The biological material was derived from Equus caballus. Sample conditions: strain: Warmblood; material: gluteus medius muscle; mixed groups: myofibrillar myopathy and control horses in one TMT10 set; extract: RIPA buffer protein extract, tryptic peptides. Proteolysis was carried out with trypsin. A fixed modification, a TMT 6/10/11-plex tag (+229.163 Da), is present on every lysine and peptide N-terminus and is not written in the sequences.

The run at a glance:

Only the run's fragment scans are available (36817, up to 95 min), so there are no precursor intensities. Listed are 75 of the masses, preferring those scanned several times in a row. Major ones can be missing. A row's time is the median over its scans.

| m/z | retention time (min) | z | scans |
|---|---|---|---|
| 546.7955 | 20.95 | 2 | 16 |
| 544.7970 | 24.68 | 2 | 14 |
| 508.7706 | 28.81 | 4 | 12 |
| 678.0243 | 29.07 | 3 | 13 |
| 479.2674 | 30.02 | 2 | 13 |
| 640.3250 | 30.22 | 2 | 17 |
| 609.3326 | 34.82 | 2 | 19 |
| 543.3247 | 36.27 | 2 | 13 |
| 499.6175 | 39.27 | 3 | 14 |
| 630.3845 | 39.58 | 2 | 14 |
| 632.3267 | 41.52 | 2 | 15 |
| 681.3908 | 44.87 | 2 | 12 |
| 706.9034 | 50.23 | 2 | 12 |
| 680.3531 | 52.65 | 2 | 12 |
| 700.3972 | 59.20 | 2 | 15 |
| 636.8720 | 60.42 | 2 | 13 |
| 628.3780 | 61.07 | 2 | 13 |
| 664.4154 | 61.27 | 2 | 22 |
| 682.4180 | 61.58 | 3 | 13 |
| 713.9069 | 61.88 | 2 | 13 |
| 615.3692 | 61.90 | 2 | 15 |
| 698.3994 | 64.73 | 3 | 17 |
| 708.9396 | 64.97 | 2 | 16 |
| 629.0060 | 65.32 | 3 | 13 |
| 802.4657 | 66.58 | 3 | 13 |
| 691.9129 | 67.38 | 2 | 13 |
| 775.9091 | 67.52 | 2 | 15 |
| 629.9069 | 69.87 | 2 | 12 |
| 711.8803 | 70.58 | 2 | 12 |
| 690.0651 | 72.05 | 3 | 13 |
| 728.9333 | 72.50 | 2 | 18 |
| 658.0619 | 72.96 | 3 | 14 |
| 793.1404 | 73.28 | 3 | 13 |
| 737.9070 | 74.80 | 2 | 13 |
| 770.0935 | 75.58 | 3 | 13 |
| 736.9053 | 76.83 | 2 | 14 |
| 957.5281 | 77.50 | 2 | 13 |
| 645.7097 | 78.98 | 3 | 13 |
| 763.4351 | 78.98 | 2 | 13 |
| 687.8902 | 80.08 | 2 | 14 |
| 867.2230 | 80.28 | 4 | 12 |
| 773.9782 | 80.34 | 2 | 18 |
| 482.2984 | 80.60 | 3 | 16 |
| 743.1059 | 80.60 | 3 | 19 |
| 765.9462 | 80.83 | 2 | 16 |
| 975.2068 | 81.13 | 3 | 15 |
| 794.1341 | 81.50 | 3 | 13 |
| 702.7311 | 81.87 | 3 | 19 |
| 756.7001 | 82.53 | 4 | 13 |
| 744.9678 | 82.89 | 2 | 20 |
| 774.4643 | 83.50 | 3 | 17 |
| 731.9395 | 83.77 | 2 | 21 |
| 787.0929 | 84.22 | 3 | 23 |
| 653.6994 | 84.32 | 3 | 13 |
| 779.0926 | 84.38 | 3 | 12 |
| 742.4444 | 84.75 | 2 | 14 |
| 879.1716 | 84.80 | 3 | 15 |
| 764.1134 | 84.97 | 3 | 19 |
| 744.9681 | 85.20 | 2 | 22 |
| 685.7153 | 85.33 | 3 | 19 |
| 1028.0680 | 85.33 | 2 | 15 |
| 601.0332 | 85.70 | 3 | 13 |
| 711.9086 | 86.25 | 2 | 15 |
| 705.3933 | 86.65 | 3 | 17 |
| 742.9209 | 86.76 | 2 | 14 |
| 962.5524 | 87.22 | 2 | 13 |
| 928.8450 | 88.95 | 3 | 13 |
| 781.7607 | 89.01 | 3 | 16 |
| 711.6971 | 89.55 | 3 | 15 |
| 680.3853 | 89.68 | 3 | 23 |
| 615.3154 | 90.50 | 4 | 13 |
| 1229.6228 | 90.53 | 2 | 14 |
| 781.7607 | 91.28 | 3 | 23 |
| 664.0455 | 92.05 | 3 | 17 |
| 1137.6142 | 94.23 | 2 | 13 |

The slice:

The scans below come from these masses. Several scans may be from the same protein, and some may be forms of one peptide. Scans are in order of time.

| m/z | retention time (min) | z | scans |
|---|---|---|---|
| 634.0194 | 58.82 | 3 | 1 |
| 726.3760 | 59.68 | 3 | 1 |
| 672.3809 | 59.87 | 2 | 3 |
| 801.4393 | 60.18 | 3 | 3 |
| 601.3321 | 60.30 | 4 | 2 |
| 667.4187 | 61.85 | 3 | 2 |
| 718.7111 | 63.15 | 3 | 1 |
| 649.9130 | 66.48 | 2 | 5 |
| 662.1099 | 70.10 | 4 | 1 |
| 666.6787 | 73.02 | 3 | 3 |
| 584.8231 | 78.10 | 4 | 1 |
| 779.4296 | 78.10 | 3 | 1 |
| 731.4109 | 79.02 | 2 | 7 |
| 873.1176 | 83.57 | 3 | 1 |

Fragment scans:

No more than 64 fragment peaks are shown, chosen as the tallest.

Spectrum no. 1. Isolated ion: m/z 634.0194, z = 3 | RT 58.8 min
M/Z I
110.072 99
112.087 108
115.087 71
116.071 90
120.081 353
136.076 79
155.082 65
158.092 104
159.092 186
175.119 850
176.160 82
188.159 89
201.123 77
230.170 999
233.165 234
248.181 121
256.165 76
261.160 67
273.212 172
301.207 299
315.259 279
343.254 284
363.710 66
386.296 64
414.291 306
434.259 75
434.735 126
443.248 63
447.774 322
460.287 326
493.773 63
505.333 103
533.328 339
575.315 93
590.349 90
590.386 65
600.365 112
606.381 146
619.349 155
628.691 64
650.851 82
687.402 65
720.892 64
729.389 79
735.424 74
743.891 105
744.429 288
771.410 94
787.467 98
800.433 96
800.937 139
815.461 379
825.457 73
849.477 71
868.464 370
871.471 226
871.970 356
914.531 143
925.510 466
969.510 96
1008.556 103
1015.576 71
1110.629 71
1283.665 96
Ranked matches: {"ALWSGAVTPGRDATLR": "very strong"}
From: Alpha-1-B glycoprotein (A1BG, F6VJR6)
Ions assigned: 175.12: y1, 460.29: y4, 575.32: y5, 443.25: y8^2+, 493.77: y9^2+, 650.85: y13^2+, 743.89: y14^2+, 800.43: y15^2+, 301.21: b1, 414.29: b2, 600.37: b3, 687.40: b4, 744.43: b5, 815.46: b6, 914.53: b7, 1015.58: b8, 720.89: b12^2+, 158.09: y1-17, 771.41: y7-17, 868.46: y8-17, 434.74: y8-17^2+, 969.51: y9-17, 1283.67: y13-17, 273.21: a1, 386.30: a2, 787.47: a6, 155.08: PG internal, 201.12: VT internal, 112.09: imm. R-17, 159.09: imm. W, 230.17: whole tag, 800.94: y15^2+ iso1

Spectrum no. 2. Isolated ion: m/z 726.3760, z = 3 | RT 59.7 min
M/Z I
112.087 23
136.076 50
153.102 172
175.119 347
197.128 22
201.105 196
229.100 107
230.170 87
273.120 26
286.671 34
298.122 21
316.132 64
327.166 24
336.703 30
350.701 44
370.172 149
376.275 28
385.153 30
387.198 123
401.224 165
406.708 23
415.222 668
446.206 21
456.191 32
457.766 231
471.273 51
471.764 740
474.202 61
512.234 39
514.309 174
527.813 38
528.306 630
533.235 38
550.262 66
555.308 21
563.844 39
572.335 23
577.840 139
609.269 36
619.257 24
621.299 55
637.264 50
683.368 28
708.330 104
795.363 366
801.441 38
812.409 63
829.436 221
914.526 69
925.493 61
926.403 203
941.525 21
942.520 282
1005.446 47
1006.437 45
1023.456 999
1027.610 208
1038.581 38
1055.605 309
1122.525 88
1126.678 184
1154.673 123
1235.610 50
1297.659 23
Ranked matches: {"RGEQELLVPMSSAYPDR": "very strong"}
From: Alpha-1-B glycoprotein (A1BG, F6VJR6)
Ions assigned: 175.12: y1, 387.20: y3, 550.26: y4, 621.30: y5, 708.33: y6, 795.36: y7, 926.40: y8, 1023.46: y9, 512.23: y9^2+, 1122.53: y10, 1235.61: y11, 572.34: b3, 286.67: b3^2+, 350.70: b4^2+, 829.44: b5, 415.22: b5^2+, 942.52: b6, 471.76: b6^2+, 1055.61: b7, 528.31: b7^2+, 1154.67: b8, 577.84: b8^2+, 273.12: y2-17, 370.17: y3-17, 533.24: y4-17, 1005.45: y9-18, 1006.44: y9-17, 555.31: b3-17, 683.37: b4-17, 812.41: b5-17, 406.71: b5-17^2+, 925.49: b6-17, 1038.58: b7-17, 801.44: a5, 914.53: a6, 1027.61: a7, 1126.68: a8, 197.13: VP internal, 201.11: PM-28 internal, 229.10: PM internal, 298.12: PMS-18 internal, 316.13: PMS internal, 474.20: PMSSA internal, 637.26: PMSSAY internal, 112.09: imm. R-17, 136.08: imm. Y, 230.17: whole tag

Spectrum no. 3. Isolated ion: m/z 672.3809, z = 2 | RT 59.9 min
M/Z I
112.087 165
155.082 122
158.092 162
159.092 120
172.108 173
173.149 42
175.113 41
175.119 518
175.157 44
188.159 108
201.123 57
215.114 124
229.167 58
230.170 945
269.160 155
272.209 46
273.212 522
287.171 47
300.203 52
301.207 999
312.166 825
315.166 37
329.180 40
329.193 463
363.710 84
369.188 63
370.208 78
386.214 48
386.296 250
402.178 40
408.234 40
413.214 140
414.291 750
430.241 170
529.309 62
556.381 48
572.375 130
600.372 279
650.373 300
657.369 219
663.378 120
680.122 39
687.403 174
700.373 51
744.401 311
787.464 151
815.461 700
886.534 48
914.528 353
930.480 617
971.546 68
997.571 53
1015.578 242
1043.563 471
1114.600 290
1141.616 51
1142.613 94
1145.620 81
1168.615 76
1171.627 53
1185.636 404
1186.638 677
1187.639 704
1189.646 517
Against scan 1, this peptide measures about 556.29 Da lighter. Recurring here: that scan's b1, b2, b3, b4, b6, b7, b8 and y1.
Ranked matches: {"ALWSGAVTPGR": "very strong"}
From: Alpha-1-B glycoprotein (A1BG, F6VJR6)
Ions assigned: 175.12: y1, 329.19: y3, 430.24: y4, 529.31: y5, 657.37: y7, 930.48: y9, 1043.56: y10, 301.21: b1, 414.29: b2, 600.37: b3, 687.40: b4, 815.46: b6, 914.53: b7, 1015.58: b8, 158.09: y1-17, 215.11: y2-17, 312.17: y3-17, 413.21: y4-17, 997.57: b8-18, 273.21: a1, 386.30: a2, 572.38: a3, 787.46: a6, 886.53: a7, 663.38: precursor-18^2+, 155.08: PG internal, 201.12: VT internal, 315.17: SGAV internal, 329.18: GAVT internal, 402.18: WSGA internal, 112.09: imm. R-17, 159.09: imm. W, 230.17: whole tag

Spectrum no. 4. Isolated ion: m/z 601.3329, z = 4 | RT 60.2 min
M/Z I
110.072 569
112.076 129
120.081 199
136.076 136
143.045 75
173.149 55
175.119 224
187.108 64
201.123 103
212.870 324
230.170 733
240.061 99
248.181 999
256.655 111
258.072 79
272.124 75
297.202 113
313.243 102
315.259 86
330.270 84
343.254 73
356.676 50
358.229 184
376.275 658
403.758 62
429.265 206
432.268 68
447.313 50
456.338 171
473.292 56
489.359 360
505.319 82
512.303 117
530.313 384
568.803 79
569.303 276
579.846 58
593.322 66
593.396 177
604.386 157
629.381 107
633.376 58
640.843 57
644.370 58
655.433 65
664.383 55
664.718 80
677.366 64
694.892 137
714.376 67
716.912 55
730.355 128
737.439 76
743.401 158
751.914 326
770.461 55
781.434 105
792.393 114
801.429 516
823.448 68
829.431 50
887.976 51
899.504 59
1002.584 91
Ranked matches: {"QATVGDVNTERPGMLDLK": "very strong"}
From: Acyl-CoA-binding protein (DBI, A0A5F5PJZ0)
Ions assigned: 376.28: y1, 489.36: y2, 604.39: y3, 1002.58: y7, 579.85: y8^2+, 644.37: y9^2+, 694.89: y10^2+, 751.91: y11^2+, 358.23: b1, 429.27: b2, 530.31: b3, 629.38: b4, 801.43: b6, 743.40: y11-17^2+, 512.30: b3-18, 272.12: VGD internal, 230.17: whole tag

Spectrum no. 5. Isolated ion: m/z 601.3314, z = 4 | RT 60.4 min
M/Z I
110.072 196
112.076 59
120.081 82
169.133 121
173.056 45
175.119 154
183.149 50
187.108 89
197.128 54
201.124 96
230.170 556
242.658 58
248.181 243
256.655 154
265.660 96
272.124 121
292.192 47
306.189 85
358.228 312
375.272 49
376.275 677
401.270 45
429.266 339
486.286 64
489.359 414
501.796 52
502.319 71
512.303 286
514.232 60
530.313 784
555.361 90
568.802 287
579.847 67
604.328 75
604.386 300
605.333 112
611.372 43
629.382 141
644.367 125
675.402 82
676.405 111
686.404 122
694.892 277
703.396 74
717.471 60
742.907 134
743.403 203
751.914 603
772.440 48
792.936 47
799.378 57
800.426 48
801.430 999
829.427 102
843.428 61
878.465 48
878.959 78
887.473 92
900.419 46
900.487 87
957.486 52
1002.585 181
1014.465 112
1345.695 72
Same precursor as scan 4 and at about the same time. Recurring here: that scan's y1, y2, y3, y7, y8^2+, y9^2+, y10^2+ and y11^2+.
Ranked matches: {"QATVGDVNTERPGMLDLK": "very strong"}
From: Acyl-CoA-binding protein (DBI, A0A5F5PJZ0)
Ions assigned: 376.28: y1, 489.36: y2, 604.39: y3, 717.47: y4, 1002.59: y7, 501.80: y7^2+, 579.85: y8^2+, 644.37: y9^2+, 694.89: y10^2+, 751.91: y11^2+, 887.47: y14^2+, 358.23: b1, 429.27: b2, 530.31: b3, 629.38: b4, 686.40: b5, 801.43: b6, 843.43: b14^2+, 957.49: b16^2+, 742.91: y11-18^2+, 743.40: y11-17^2+, 792.94: y12-17^2+, 878.47: y14-18^2+, 878.96: y14-17^2+, 512.30: b3-18, 611.37: b4-18, 401.27: a2, 502.32: a3, 173.06: GD internal, 201.12: TV internal, 272.12: VGD internal, 514.23: PGMLD internal, 230.17: whole tag

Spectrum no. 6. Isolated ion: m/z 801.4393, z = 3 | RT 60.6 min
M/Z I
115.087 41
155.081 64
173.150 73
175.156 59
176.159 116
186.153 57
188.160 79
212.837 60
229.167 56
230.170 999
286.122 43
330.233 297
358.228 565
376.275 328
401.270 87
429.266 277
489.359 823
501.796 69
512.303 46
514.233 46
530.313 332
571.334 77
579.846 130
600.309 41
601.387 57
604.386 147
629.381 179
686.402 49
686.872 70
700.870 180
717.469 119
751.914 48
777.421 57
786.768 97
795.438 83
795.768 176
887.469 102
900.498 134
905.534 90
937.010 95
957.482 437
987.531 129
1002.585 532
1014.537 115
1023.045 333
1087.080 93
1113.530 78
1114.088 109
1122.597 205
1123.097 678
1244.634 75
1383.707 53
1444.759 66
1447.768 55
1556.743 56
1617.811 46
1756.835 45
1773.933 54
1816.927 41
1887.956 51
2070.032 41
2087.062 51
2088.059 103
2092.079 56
The same neutral mass as scan 5, in a different charge state and at about the same time. The peaks in common include scan 5's y2, y3, y4, y7, y7^2+, y8^2+, y11^2+ and y14^2+.
Ranked matches: {"QATVGDVNTERPGMLDLK": "very strong"}
From: Acyl-CoA-binding protein (DBI, A0A5F5PJZ0)
Ions assigned: 376.28: y1, 489.36: y2, 604.39: y3, 717.47: y4, 905.53: y6, 1002.59: y7, 501.80: y7^2+, 579.85: y8^2+, 751.91: y11^2+, 1773.93: y14, 887.47: y14^2+, 937.01: y15^2+, 987.53: y16^2+, 1023.05: y17^2+, 358.23: b1, 429.27: b2, 530.31: b3, 629.38: b4, 686.40: b5, 900.50: b7, 1014.54: b8, 1244.63: b10, 700.87: b11^2+, 957.48: b16^2+, 571.33: y8-17^2+, 512.30: b3-18, 1383.71: b11-17, 330.23: a1, 401.27: a2, 601.39: a4, 795.44: precursor-18^3+, 795.77: precursor-17^3+, 155.08: PG internal, 286.12: PGM internal, 514.23: PGMLD internal, 230.17: whole tag

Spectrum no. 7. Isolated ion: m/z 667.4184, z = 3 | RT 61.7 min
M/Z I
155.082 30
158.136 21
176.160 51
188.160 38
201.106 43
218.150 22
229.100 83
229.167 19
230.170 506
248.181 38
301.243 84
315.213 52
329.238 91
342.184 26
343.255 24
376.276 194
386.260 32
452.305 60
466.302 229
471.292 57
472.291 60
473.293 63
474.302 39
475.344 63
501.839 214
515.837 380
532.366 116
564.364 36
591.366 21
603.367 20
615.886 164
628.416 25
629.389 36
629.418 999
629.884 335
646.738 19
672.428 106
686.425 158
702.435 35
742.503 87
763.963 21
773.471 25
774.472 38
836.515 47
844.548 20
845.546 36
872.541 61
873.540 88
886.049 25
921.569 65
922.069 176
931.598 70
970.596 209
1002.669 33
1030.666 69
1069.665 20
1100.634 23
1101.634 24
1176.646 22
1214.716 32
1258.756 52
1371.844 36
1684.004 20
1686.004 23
Ranked matches: {"VGSTKVPMIPGVK": "very strong"}
From: Calcium-transporting ATPase (ATP2A2, Q257U4)
Ions assigned: 376.28: y1, 475.34: y2, 532.37: y3, 629.42: y4, 315.21: y4^2+, 742.50: y5, 873.54: y6, 970.60: y7, 1069.67: y8, 836.52: y12^2+, 329.24: b1, 386.26: b2, 473.29: b3, 931.60: b5, 466.30: b5^2+, 1030.67: b6, 515.84: b6^2+, 564.36: b7^2+, 1258.76: b8, 629.88: b8^2+, 1371.84: b9, 686.43: b9^2+, 301.24: a1, 1002.67: a6, 155.08: PG internal, 201.11: PM-28 internal, 229.10: PM internal, 342.18: PMI internal, 603.37: GSTK internal, 230.17: whole tag, 474.30: b3 iso1

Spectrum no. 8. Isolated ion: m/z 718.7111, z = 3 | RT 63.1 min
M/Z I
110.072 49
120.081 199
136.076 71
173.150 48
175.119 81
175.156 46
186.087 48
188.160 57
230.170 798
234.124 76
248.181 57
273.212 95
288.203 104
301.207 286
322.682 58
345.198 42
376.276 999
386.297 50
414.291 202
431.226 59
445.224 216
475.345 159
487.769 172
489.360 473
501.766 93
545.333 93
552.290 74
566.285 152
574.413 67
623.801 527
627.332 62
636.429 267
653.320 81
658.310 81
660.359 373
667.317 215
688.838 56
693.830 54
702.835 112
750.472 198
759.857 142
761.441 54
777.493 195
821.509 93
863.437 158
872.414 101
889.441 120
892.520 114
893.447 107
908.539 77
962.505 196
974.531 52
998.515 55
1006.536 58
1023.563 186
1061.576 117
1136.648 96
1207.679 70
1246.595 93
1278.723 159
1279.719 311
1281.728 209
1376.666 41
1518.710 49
Ranked matches: {"REEMNLEDSANFIK": "very strong"}
From: Calcium-transporting ATPase (ATP2A2, Q257U4)
Ions assigned: 376.28: y1, 489.36: y2, 636.43: y3, 750.47: y4, 821.51: y5, 908.54: y6, 1023.56: y7, 322.68: b3^2+, 889.44: b5, 445.22: b5^2+, 501.77: b6^2+, 566.29: b7^2+, 1246.60: b8, 623.80: b8^2+, 667.32: b9^2+, 702.84: b10^2+, 1518.71: b11, 759.86: b11^2+, 1006.54: y7-17, 627.33: b3-17, 872.41: b5-17, 658.31: b9-18^2+, 693.83: b10-18^2+, 186.09: AN internal, 120.08: imm. F, 230.17: whole tag

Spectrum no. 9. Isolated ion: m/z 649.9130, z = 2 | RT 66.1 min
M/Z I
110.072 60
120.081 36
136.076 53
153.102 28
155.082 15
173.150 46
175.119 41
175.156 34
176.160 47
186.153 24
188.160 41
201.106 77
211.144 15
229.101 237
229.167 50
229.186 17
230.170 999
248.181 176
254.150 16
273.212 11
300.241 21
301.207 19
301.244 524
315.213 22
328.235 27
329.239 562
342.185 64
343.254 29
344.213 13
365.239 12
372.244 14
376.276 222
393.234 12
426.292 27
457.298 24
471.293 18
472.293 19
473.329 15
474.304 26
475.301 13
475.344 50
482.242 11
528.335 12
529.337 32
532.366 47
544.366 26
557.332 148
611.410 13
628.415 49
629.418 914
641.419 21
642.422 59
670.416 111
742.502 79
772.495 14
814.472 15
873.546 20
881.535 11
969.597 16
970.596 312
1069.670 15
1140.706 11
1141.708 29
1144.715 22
Relative to scan 7, the neutral mass is about 701.42 Da lighter. The peaks in common include scan 7's y1, y2, y3, y4, y4^2+, y5, y6 and y7. Shifted by that mass: scan 7's b8 to 557.33 (b3 here), b9 to 670.42 (b4 here).
Ranked matches: {"VPMIPGVK": "very strong"}
From: Calcium-transporting ATPase (ATP2A2, Q257U4)
Ions assigned: 376.28: y1, 475.34: y2, 532.37: y3, 629.42: y4, 315.21: y4^2+, 742.50: y5, 873.55: y6, 970.60: y7, 329.24: b1, 426.29: b2, 557.33: b3, 670.42: b4, 611.41: y4-18, 301.24: a1, 529.34: a3, 642.42: a4, 155.08: PG internal, 201.11: PM-28 internal, 211.14: IP internal, 229.10: PM internal, 254.15: PGV internal, 342.19: PMI internal, 230.17: whole tag

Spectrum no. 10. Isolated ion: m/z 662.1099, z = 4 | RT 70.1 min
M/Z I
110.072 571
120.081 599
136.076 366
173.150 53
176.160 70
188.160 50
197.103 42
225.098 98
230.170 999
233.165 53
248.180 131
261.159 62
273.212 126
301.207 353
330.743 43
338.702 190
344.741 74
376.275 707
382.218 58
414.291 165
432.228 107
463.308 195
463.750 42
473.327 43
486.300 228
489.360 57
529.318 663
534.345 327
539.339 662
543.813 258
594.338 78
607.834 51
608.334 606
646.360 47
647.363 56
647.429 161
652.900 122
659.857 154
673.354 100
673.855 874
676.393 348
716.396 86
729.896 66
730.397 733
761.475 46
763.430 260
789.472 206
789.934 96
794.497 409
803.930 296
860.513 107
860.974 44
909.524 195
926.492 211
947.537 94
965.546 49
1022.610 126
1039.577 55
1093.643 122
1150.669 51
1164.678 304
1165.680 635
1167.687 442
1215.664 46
Ranked matches: {"TKPADDEMLFIYSHYK": "very strong"}
From: Acyl-CoA-binding protein (DBI, A0A5F5PJZ0)
Ions assigned: 376.28: y1, 539.34: y2, 676.39: y3, 338.70: y3^2+, 763.43: y4, 382.22: y4^2+, 926.49: y5, 463.75: y5^2+, 1039.58: y6, 344.74: b2^2+, 486.30: b5^2+, 543.81: b6^2+, 1215.66: b7, 608.33: b7^2+, 673.86: b8^2+, 730.40: b9^2+, 803.93: b10^2+, 197.10: SH-28 internal, 225.10: SH internal, 233.17: LF-28 internal, 261.16: LF internal, 110.07: imm. H, 120.08: imm. F, 136.08: imm. Y, 230.17: whole tag
Probably mixed in: ALDFIASK/2 at m/z 661.90, with 414.29: b2, 463.31: y2, 529.32: b3, 534.35: y3, 647.43: y4, 789.47: b5, 794.50: y5, 860.51: b6, 909.52: y6, 947.54: b7, 1022.61: y7

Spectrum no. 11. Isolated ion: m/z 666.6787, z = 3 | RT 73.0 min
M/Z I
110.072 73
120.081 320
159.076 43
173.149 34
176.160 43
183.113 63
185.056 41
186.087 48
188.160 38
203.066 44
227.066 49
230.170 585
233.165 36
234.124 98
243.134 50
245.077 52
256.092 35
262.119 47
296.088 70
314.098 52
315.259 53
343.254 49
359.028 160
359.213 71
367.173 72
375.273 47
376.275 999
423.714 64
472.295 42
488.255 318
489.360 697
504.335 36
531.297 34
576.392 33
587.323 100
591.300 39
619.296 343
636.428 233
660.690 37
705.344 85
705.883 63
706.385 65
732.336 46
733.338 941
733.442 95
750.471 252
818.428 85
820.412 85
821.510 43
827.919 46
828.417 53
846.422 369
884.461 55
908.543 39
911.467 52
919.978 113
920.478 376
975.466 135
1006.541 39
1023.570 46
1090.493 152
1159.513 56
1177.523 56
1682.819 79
Against scan 8, this peptide measures about 156.10 Da lighter. Shared peaks include that scan's y1, y2, y3, y4, y5, y6 and y7. Moved by the same mass: that scan's b5 to 733.34 (b4 here), b8 to 1090.49 (b7 here).
Ranked matches: {"EEMNLEDSANFIK": "very strong"}
From: Calcium-transporting ATPase (ATP2A2, Q257U4)
Ions assigned: 376.28: y1, 489.36: y2, 636.43: y3, 750.47: y4, 821.51: y5, 908.54: y6, 1023.57: y7, 820.41: y12^2+, 359.21: b1, 488.26: b2, 619.30: b3, 733.34: b4, 846.42: b5, 975.47: b6, 1090.49: b7, 1177.52: b8, 733.44: y4-17, 1006.54: y7-17, 828.42: b5-18, 1159.51: b8-18, 591.30: a3, 705.34: a4, 818.43: a5, 159.08: SA internal, 185.06: DS-18 internal, 186.09: AN internal, 203.07: DS internal, 227.07: ED-18 internal, 234.12: NF-28 internal, 243.13: LE internal, 245.08: ED internal, 262.12: NF internal, 120.08: imm. F, 230.17: whole tag

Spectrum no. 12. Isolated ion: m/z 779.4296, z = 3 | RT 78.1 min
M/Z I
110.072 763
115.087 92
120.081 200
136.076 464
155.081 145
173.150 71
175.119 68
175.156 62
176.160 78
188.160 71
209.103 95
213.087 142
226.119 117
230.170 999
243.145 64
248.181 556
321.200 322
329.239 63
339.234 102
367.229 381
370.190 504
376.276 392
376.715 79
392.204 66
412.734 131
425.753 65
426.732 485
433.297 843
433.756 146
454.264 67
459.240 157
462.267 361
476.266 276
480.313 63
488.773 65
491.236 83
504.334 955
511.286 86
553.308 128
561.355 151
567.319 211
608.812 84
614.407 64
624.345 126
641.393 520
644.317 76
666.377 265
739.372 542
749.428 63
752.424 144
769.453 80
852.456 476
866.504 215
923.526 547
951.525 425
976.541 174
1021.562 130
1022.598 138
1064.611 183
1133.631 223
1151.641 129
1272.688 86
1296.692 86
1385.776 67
Ranked matches: {"HWADLVLSYVGPQHAGK": "very strong"}
From: Alpha-1-B glycoprotein (A1BG, F6VJR6)
Ions assigned: 376.28: y1, 433.30: y2, 504.33: y3, 641.39: y4, 321.20: y4^2+, 769.45: y5, 866.50: y6, 433.76: y6^2+, 923.53: y7, 462.27: y7^2+, 1022.60: y8, 1272.69: y10, 1385.78: y11, 367.23: b1, 553.31: b2, 624.35: b3, 739.37: b4, 370.19: b4^2+, 852.46: b5, 426.73: b5^2+, 951.53: b6, 476.27: b6^2+, 1064.61: b7, 1151.64: b8, 752.42: y5-17, 376.72: y5-17^2+, 976.54: y16-18^2+, 1133.63: b8-18, 567.32: b8-18^2+, 1296.69: b9-18, 339.23: a1, 155.08: GP internal, 209.10: HA internal, 226.12: PQ internal, 491.24: PQHAG internal, 110.07: imm. H, 136.08: imm. Y, 230.17: whole tag

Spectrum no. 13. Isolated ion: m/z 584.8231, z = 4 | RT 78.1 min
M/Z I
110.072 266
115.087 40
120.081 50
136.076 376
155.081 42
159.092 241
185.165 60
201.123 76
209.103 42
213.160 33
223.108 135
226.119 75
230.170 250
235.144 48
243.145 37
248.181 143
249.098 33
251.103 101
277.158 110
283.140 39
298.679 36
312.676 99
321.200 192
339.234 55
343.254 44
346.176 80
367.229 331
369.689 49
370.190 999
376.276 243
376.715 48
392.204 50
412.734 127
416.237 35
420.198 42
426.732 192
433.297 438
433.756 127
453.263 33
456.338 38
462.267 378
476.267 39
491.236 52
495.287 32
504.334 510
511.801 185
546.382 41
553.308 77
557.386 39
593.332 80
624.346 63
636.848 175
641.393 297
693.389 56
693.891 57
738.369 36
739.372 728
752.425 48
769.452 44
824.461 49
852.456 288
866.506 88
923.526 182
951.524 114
The same neutral mass as scan 12, in a different charge state and at about the same time. The peaks in common include that scan's y3, y4, y4^2+, y5, y6, y6^2+, y7 and y7^2+.
Ranked matches: {"HWADLVLSYVGPQHAGK": "very strong"}
From: Alpha-1-B glycoprotein (A1BG, F6VJR6)
Ions assigned: 376.28: y1, 433.30: y2, 504.33: y3, 641.39: y4, 321.20: y4^2+, 769.45: y5, 866.51: y6, 433.76: y6^2+, 923.53: y7, 462.27: y7^2+, 511.80: y8^2+, 593.33: y9^2+, 636.85: y10^2+, 693.39: y11^2+, 367.23: b1, 553.31: b2, 277.16: b2^2+, 624.35: b3, 312.68: b3^2+, 739.37: b4, 370.19: b4^2+, 852.46: b5, 426.73: b5^2+, 951.52: b6, 476.27: b6^2+, 752.43: y5-17, 376.72: y5-17^2+, 339.23: a1, 824.46: a5, 155.08: GP internal, 185.17: LV-28 internal, 201.12: LS internal, 209.10: HA internal, 213.16: LV internal, 223.11: SY-28 internal, 226.12: PQ internal, 251.10: SY internal, 283.14: GPQ internal, 420.20: GPQH internal, 491.24: PQHAG internal, 110.07: imm. H, 136.08: imm. Y, 159.09: imm. W, 230.17: whole tag, 693.89: y11^2+ iso1

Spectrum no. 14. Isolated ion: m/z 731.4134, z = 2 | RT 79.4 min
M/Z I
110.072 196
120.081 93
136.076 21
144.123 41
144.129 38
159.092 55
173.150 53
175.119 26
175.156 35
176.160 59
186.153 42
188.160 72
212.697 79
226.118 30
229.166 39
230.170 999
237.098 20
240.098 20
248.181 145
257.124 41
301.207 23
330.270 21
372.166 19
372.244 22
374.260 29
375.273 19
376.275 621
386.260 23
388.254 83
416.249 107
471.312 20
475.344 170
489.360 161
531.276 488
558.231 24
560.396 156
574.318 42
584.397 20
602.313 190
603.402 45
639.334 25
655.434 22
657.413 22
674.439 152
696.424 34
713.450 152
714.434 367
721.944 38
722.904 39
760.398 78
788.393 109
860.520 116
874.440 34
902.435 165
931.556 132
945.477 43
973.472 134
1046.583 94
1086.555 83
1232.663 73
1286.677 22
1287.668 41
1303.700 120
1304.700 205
Ranked matches: {"WDAWNALK": "very strong"}
From: Acyl-CoA-binding protein (DBI, A0A5F5PJZ0)
Ions assigned: 376.28: y1, 489.36: y2, 560.40: y3, 674.44: y4, 860.52: y5, 931.56: y6, 1046.58: y7, 416.25: b1, 531.28: b2, 602.31: b3, 788.39: b4, 902.44: b5, 973.47: b6, 1086.56: b7, 657.41: y4-17, 388.25: a1, 574.32: a3, 760.40: a4, 874.44: a5, 945.48: a6, 722.90: precursor-17^2+, 372.17: AWN internal, 159.09: imm. W, 230.17: whole tag

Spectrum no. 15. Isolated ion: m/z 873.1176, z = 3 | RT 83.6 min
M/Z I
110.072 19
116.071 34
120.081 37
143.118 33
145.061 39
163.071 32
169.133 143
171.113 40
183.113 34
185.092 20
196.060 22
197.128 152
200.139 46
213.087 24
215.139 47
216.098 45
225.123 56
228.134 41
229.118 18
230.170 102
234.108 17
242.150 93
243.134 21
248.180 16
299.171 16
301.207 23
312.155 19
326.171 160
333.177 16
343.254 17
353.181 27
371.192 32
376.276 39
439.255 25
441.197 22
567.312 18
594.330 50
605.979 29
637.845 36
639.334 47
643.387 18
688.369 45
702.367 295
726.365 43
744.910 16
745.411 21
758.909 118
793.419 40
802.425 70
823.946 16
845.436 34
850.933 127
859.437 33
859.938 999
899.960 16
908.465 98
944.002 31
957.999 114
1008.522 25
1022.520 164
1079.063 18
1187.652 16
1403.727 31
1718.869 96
Ranked matches: {"AWRPTAFQSELSDPVELQVAGS": "very strong"}
From: Alpha-1-B glycoprotein (A1BG, F6VJR6)
Ions assigned: 163.07: y2, 234.11: y3, 333.18: y4, 802.43: y8, 301.21: b1, 643.39: b3, 1187.65: b8, 594.33: b8^2+, 637.85: b9^2+, 1403.73: b10, 702.37: b10^2+, 758.91: b11^2+, 1718.87: b13, 859.94: b13^2+, 908.47: b14^2+, 958.00: b15^2+, 1022.52: b16^2+, 1079.06: b17^2+, 145.06: y2-18, 216.10: y3-18, 793.42: b12-18^2+, 850.93: b13-18^2+, 899.96: b14-17^2+, 143.12: VA-28 internal, 169.13: PV-28 internal, 171.11: VA internal, 185.09: DP-28 internal, 197.13: PV internal, 200.14: QV-28 internal, 213.09: DP internal, 215.14: EL-28 internal, 225.12: EL-18 internal, 228.13: QV internal, 229.12: VE internal, 242.15: LQ internal, 243.13: EL internal, 299.17: QVA internal, 312.16: DPV internal, 326.17: PVE internal, 353.18: ELQ-18 internal, 371.19: ELQ internal, 439.26: PVEL internal, 441.20: DPVE internal, 567.31: PVELQ internal, 120.08: imm. F, 230.17: whole tag

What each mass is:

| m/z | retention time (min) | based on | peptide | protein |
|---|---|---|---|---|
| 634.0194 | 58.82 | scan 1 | ALWSGAVTPGRDATLR | A1BG |
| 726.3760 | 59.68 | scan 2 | RGEQELLVPMSSAYPDR | A1BG |
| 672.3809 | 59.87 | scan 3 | ALWSGAVTPGR | A1BG |
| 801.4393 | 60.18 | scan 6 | QATVGDVNTERPGMLDLK | DBI |
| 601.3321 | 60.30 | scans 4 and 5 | QATVGDVNTERPGMLDLK | DBI |
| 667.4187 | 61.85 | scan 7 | VGSTKVPMIPGVK | ATP2A2 |
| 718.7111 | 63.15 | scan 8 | REEMNLEDSANFIK | ATP2A2 |
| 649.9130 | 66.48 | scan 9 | VPMIPGVK | ATP2A2 |
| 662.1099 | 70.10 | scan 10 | TKPADDEMLFIYSHYK | DBI |
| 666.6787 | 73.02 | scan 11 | EEMNLEDSANFIK | ATP2A2 |
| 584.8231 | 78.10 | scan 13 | HWADLVLSYVGPQHAGK | A1BG |
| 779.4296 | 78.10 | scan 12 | HWADLVLSYVGPQHAGK | A1BG |
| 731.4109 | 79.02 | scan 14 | WDAWNALK | DBI |
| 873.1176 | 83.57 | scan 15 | AWRPTAFQSELSDPVELQVAGS | A1BG |

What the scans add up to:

- Scans 1, 2, 3, 12, 13 and 15: 5 peptides of Alpha-1-B glycoprotein (A1BG, F6VJR6). These scans cover residues 248-264, 417-432, 462-478 and 485-506 of its 506 residues.
- Scans 4, 5, 6, 10 and 14: 3 peptides of Acyl-CoA-binding protein (DBI, A0A5F5PJZ0). These scans cover residues 79-112 and 117-124 of its 148 residues.
- Scans 7, 8, 9 and 11: 4 peptides of Calcium-transporting ATPase (ATP2A2, Q257U4). These scans cover residues 529-541 and 572-585 of its 1042 residues.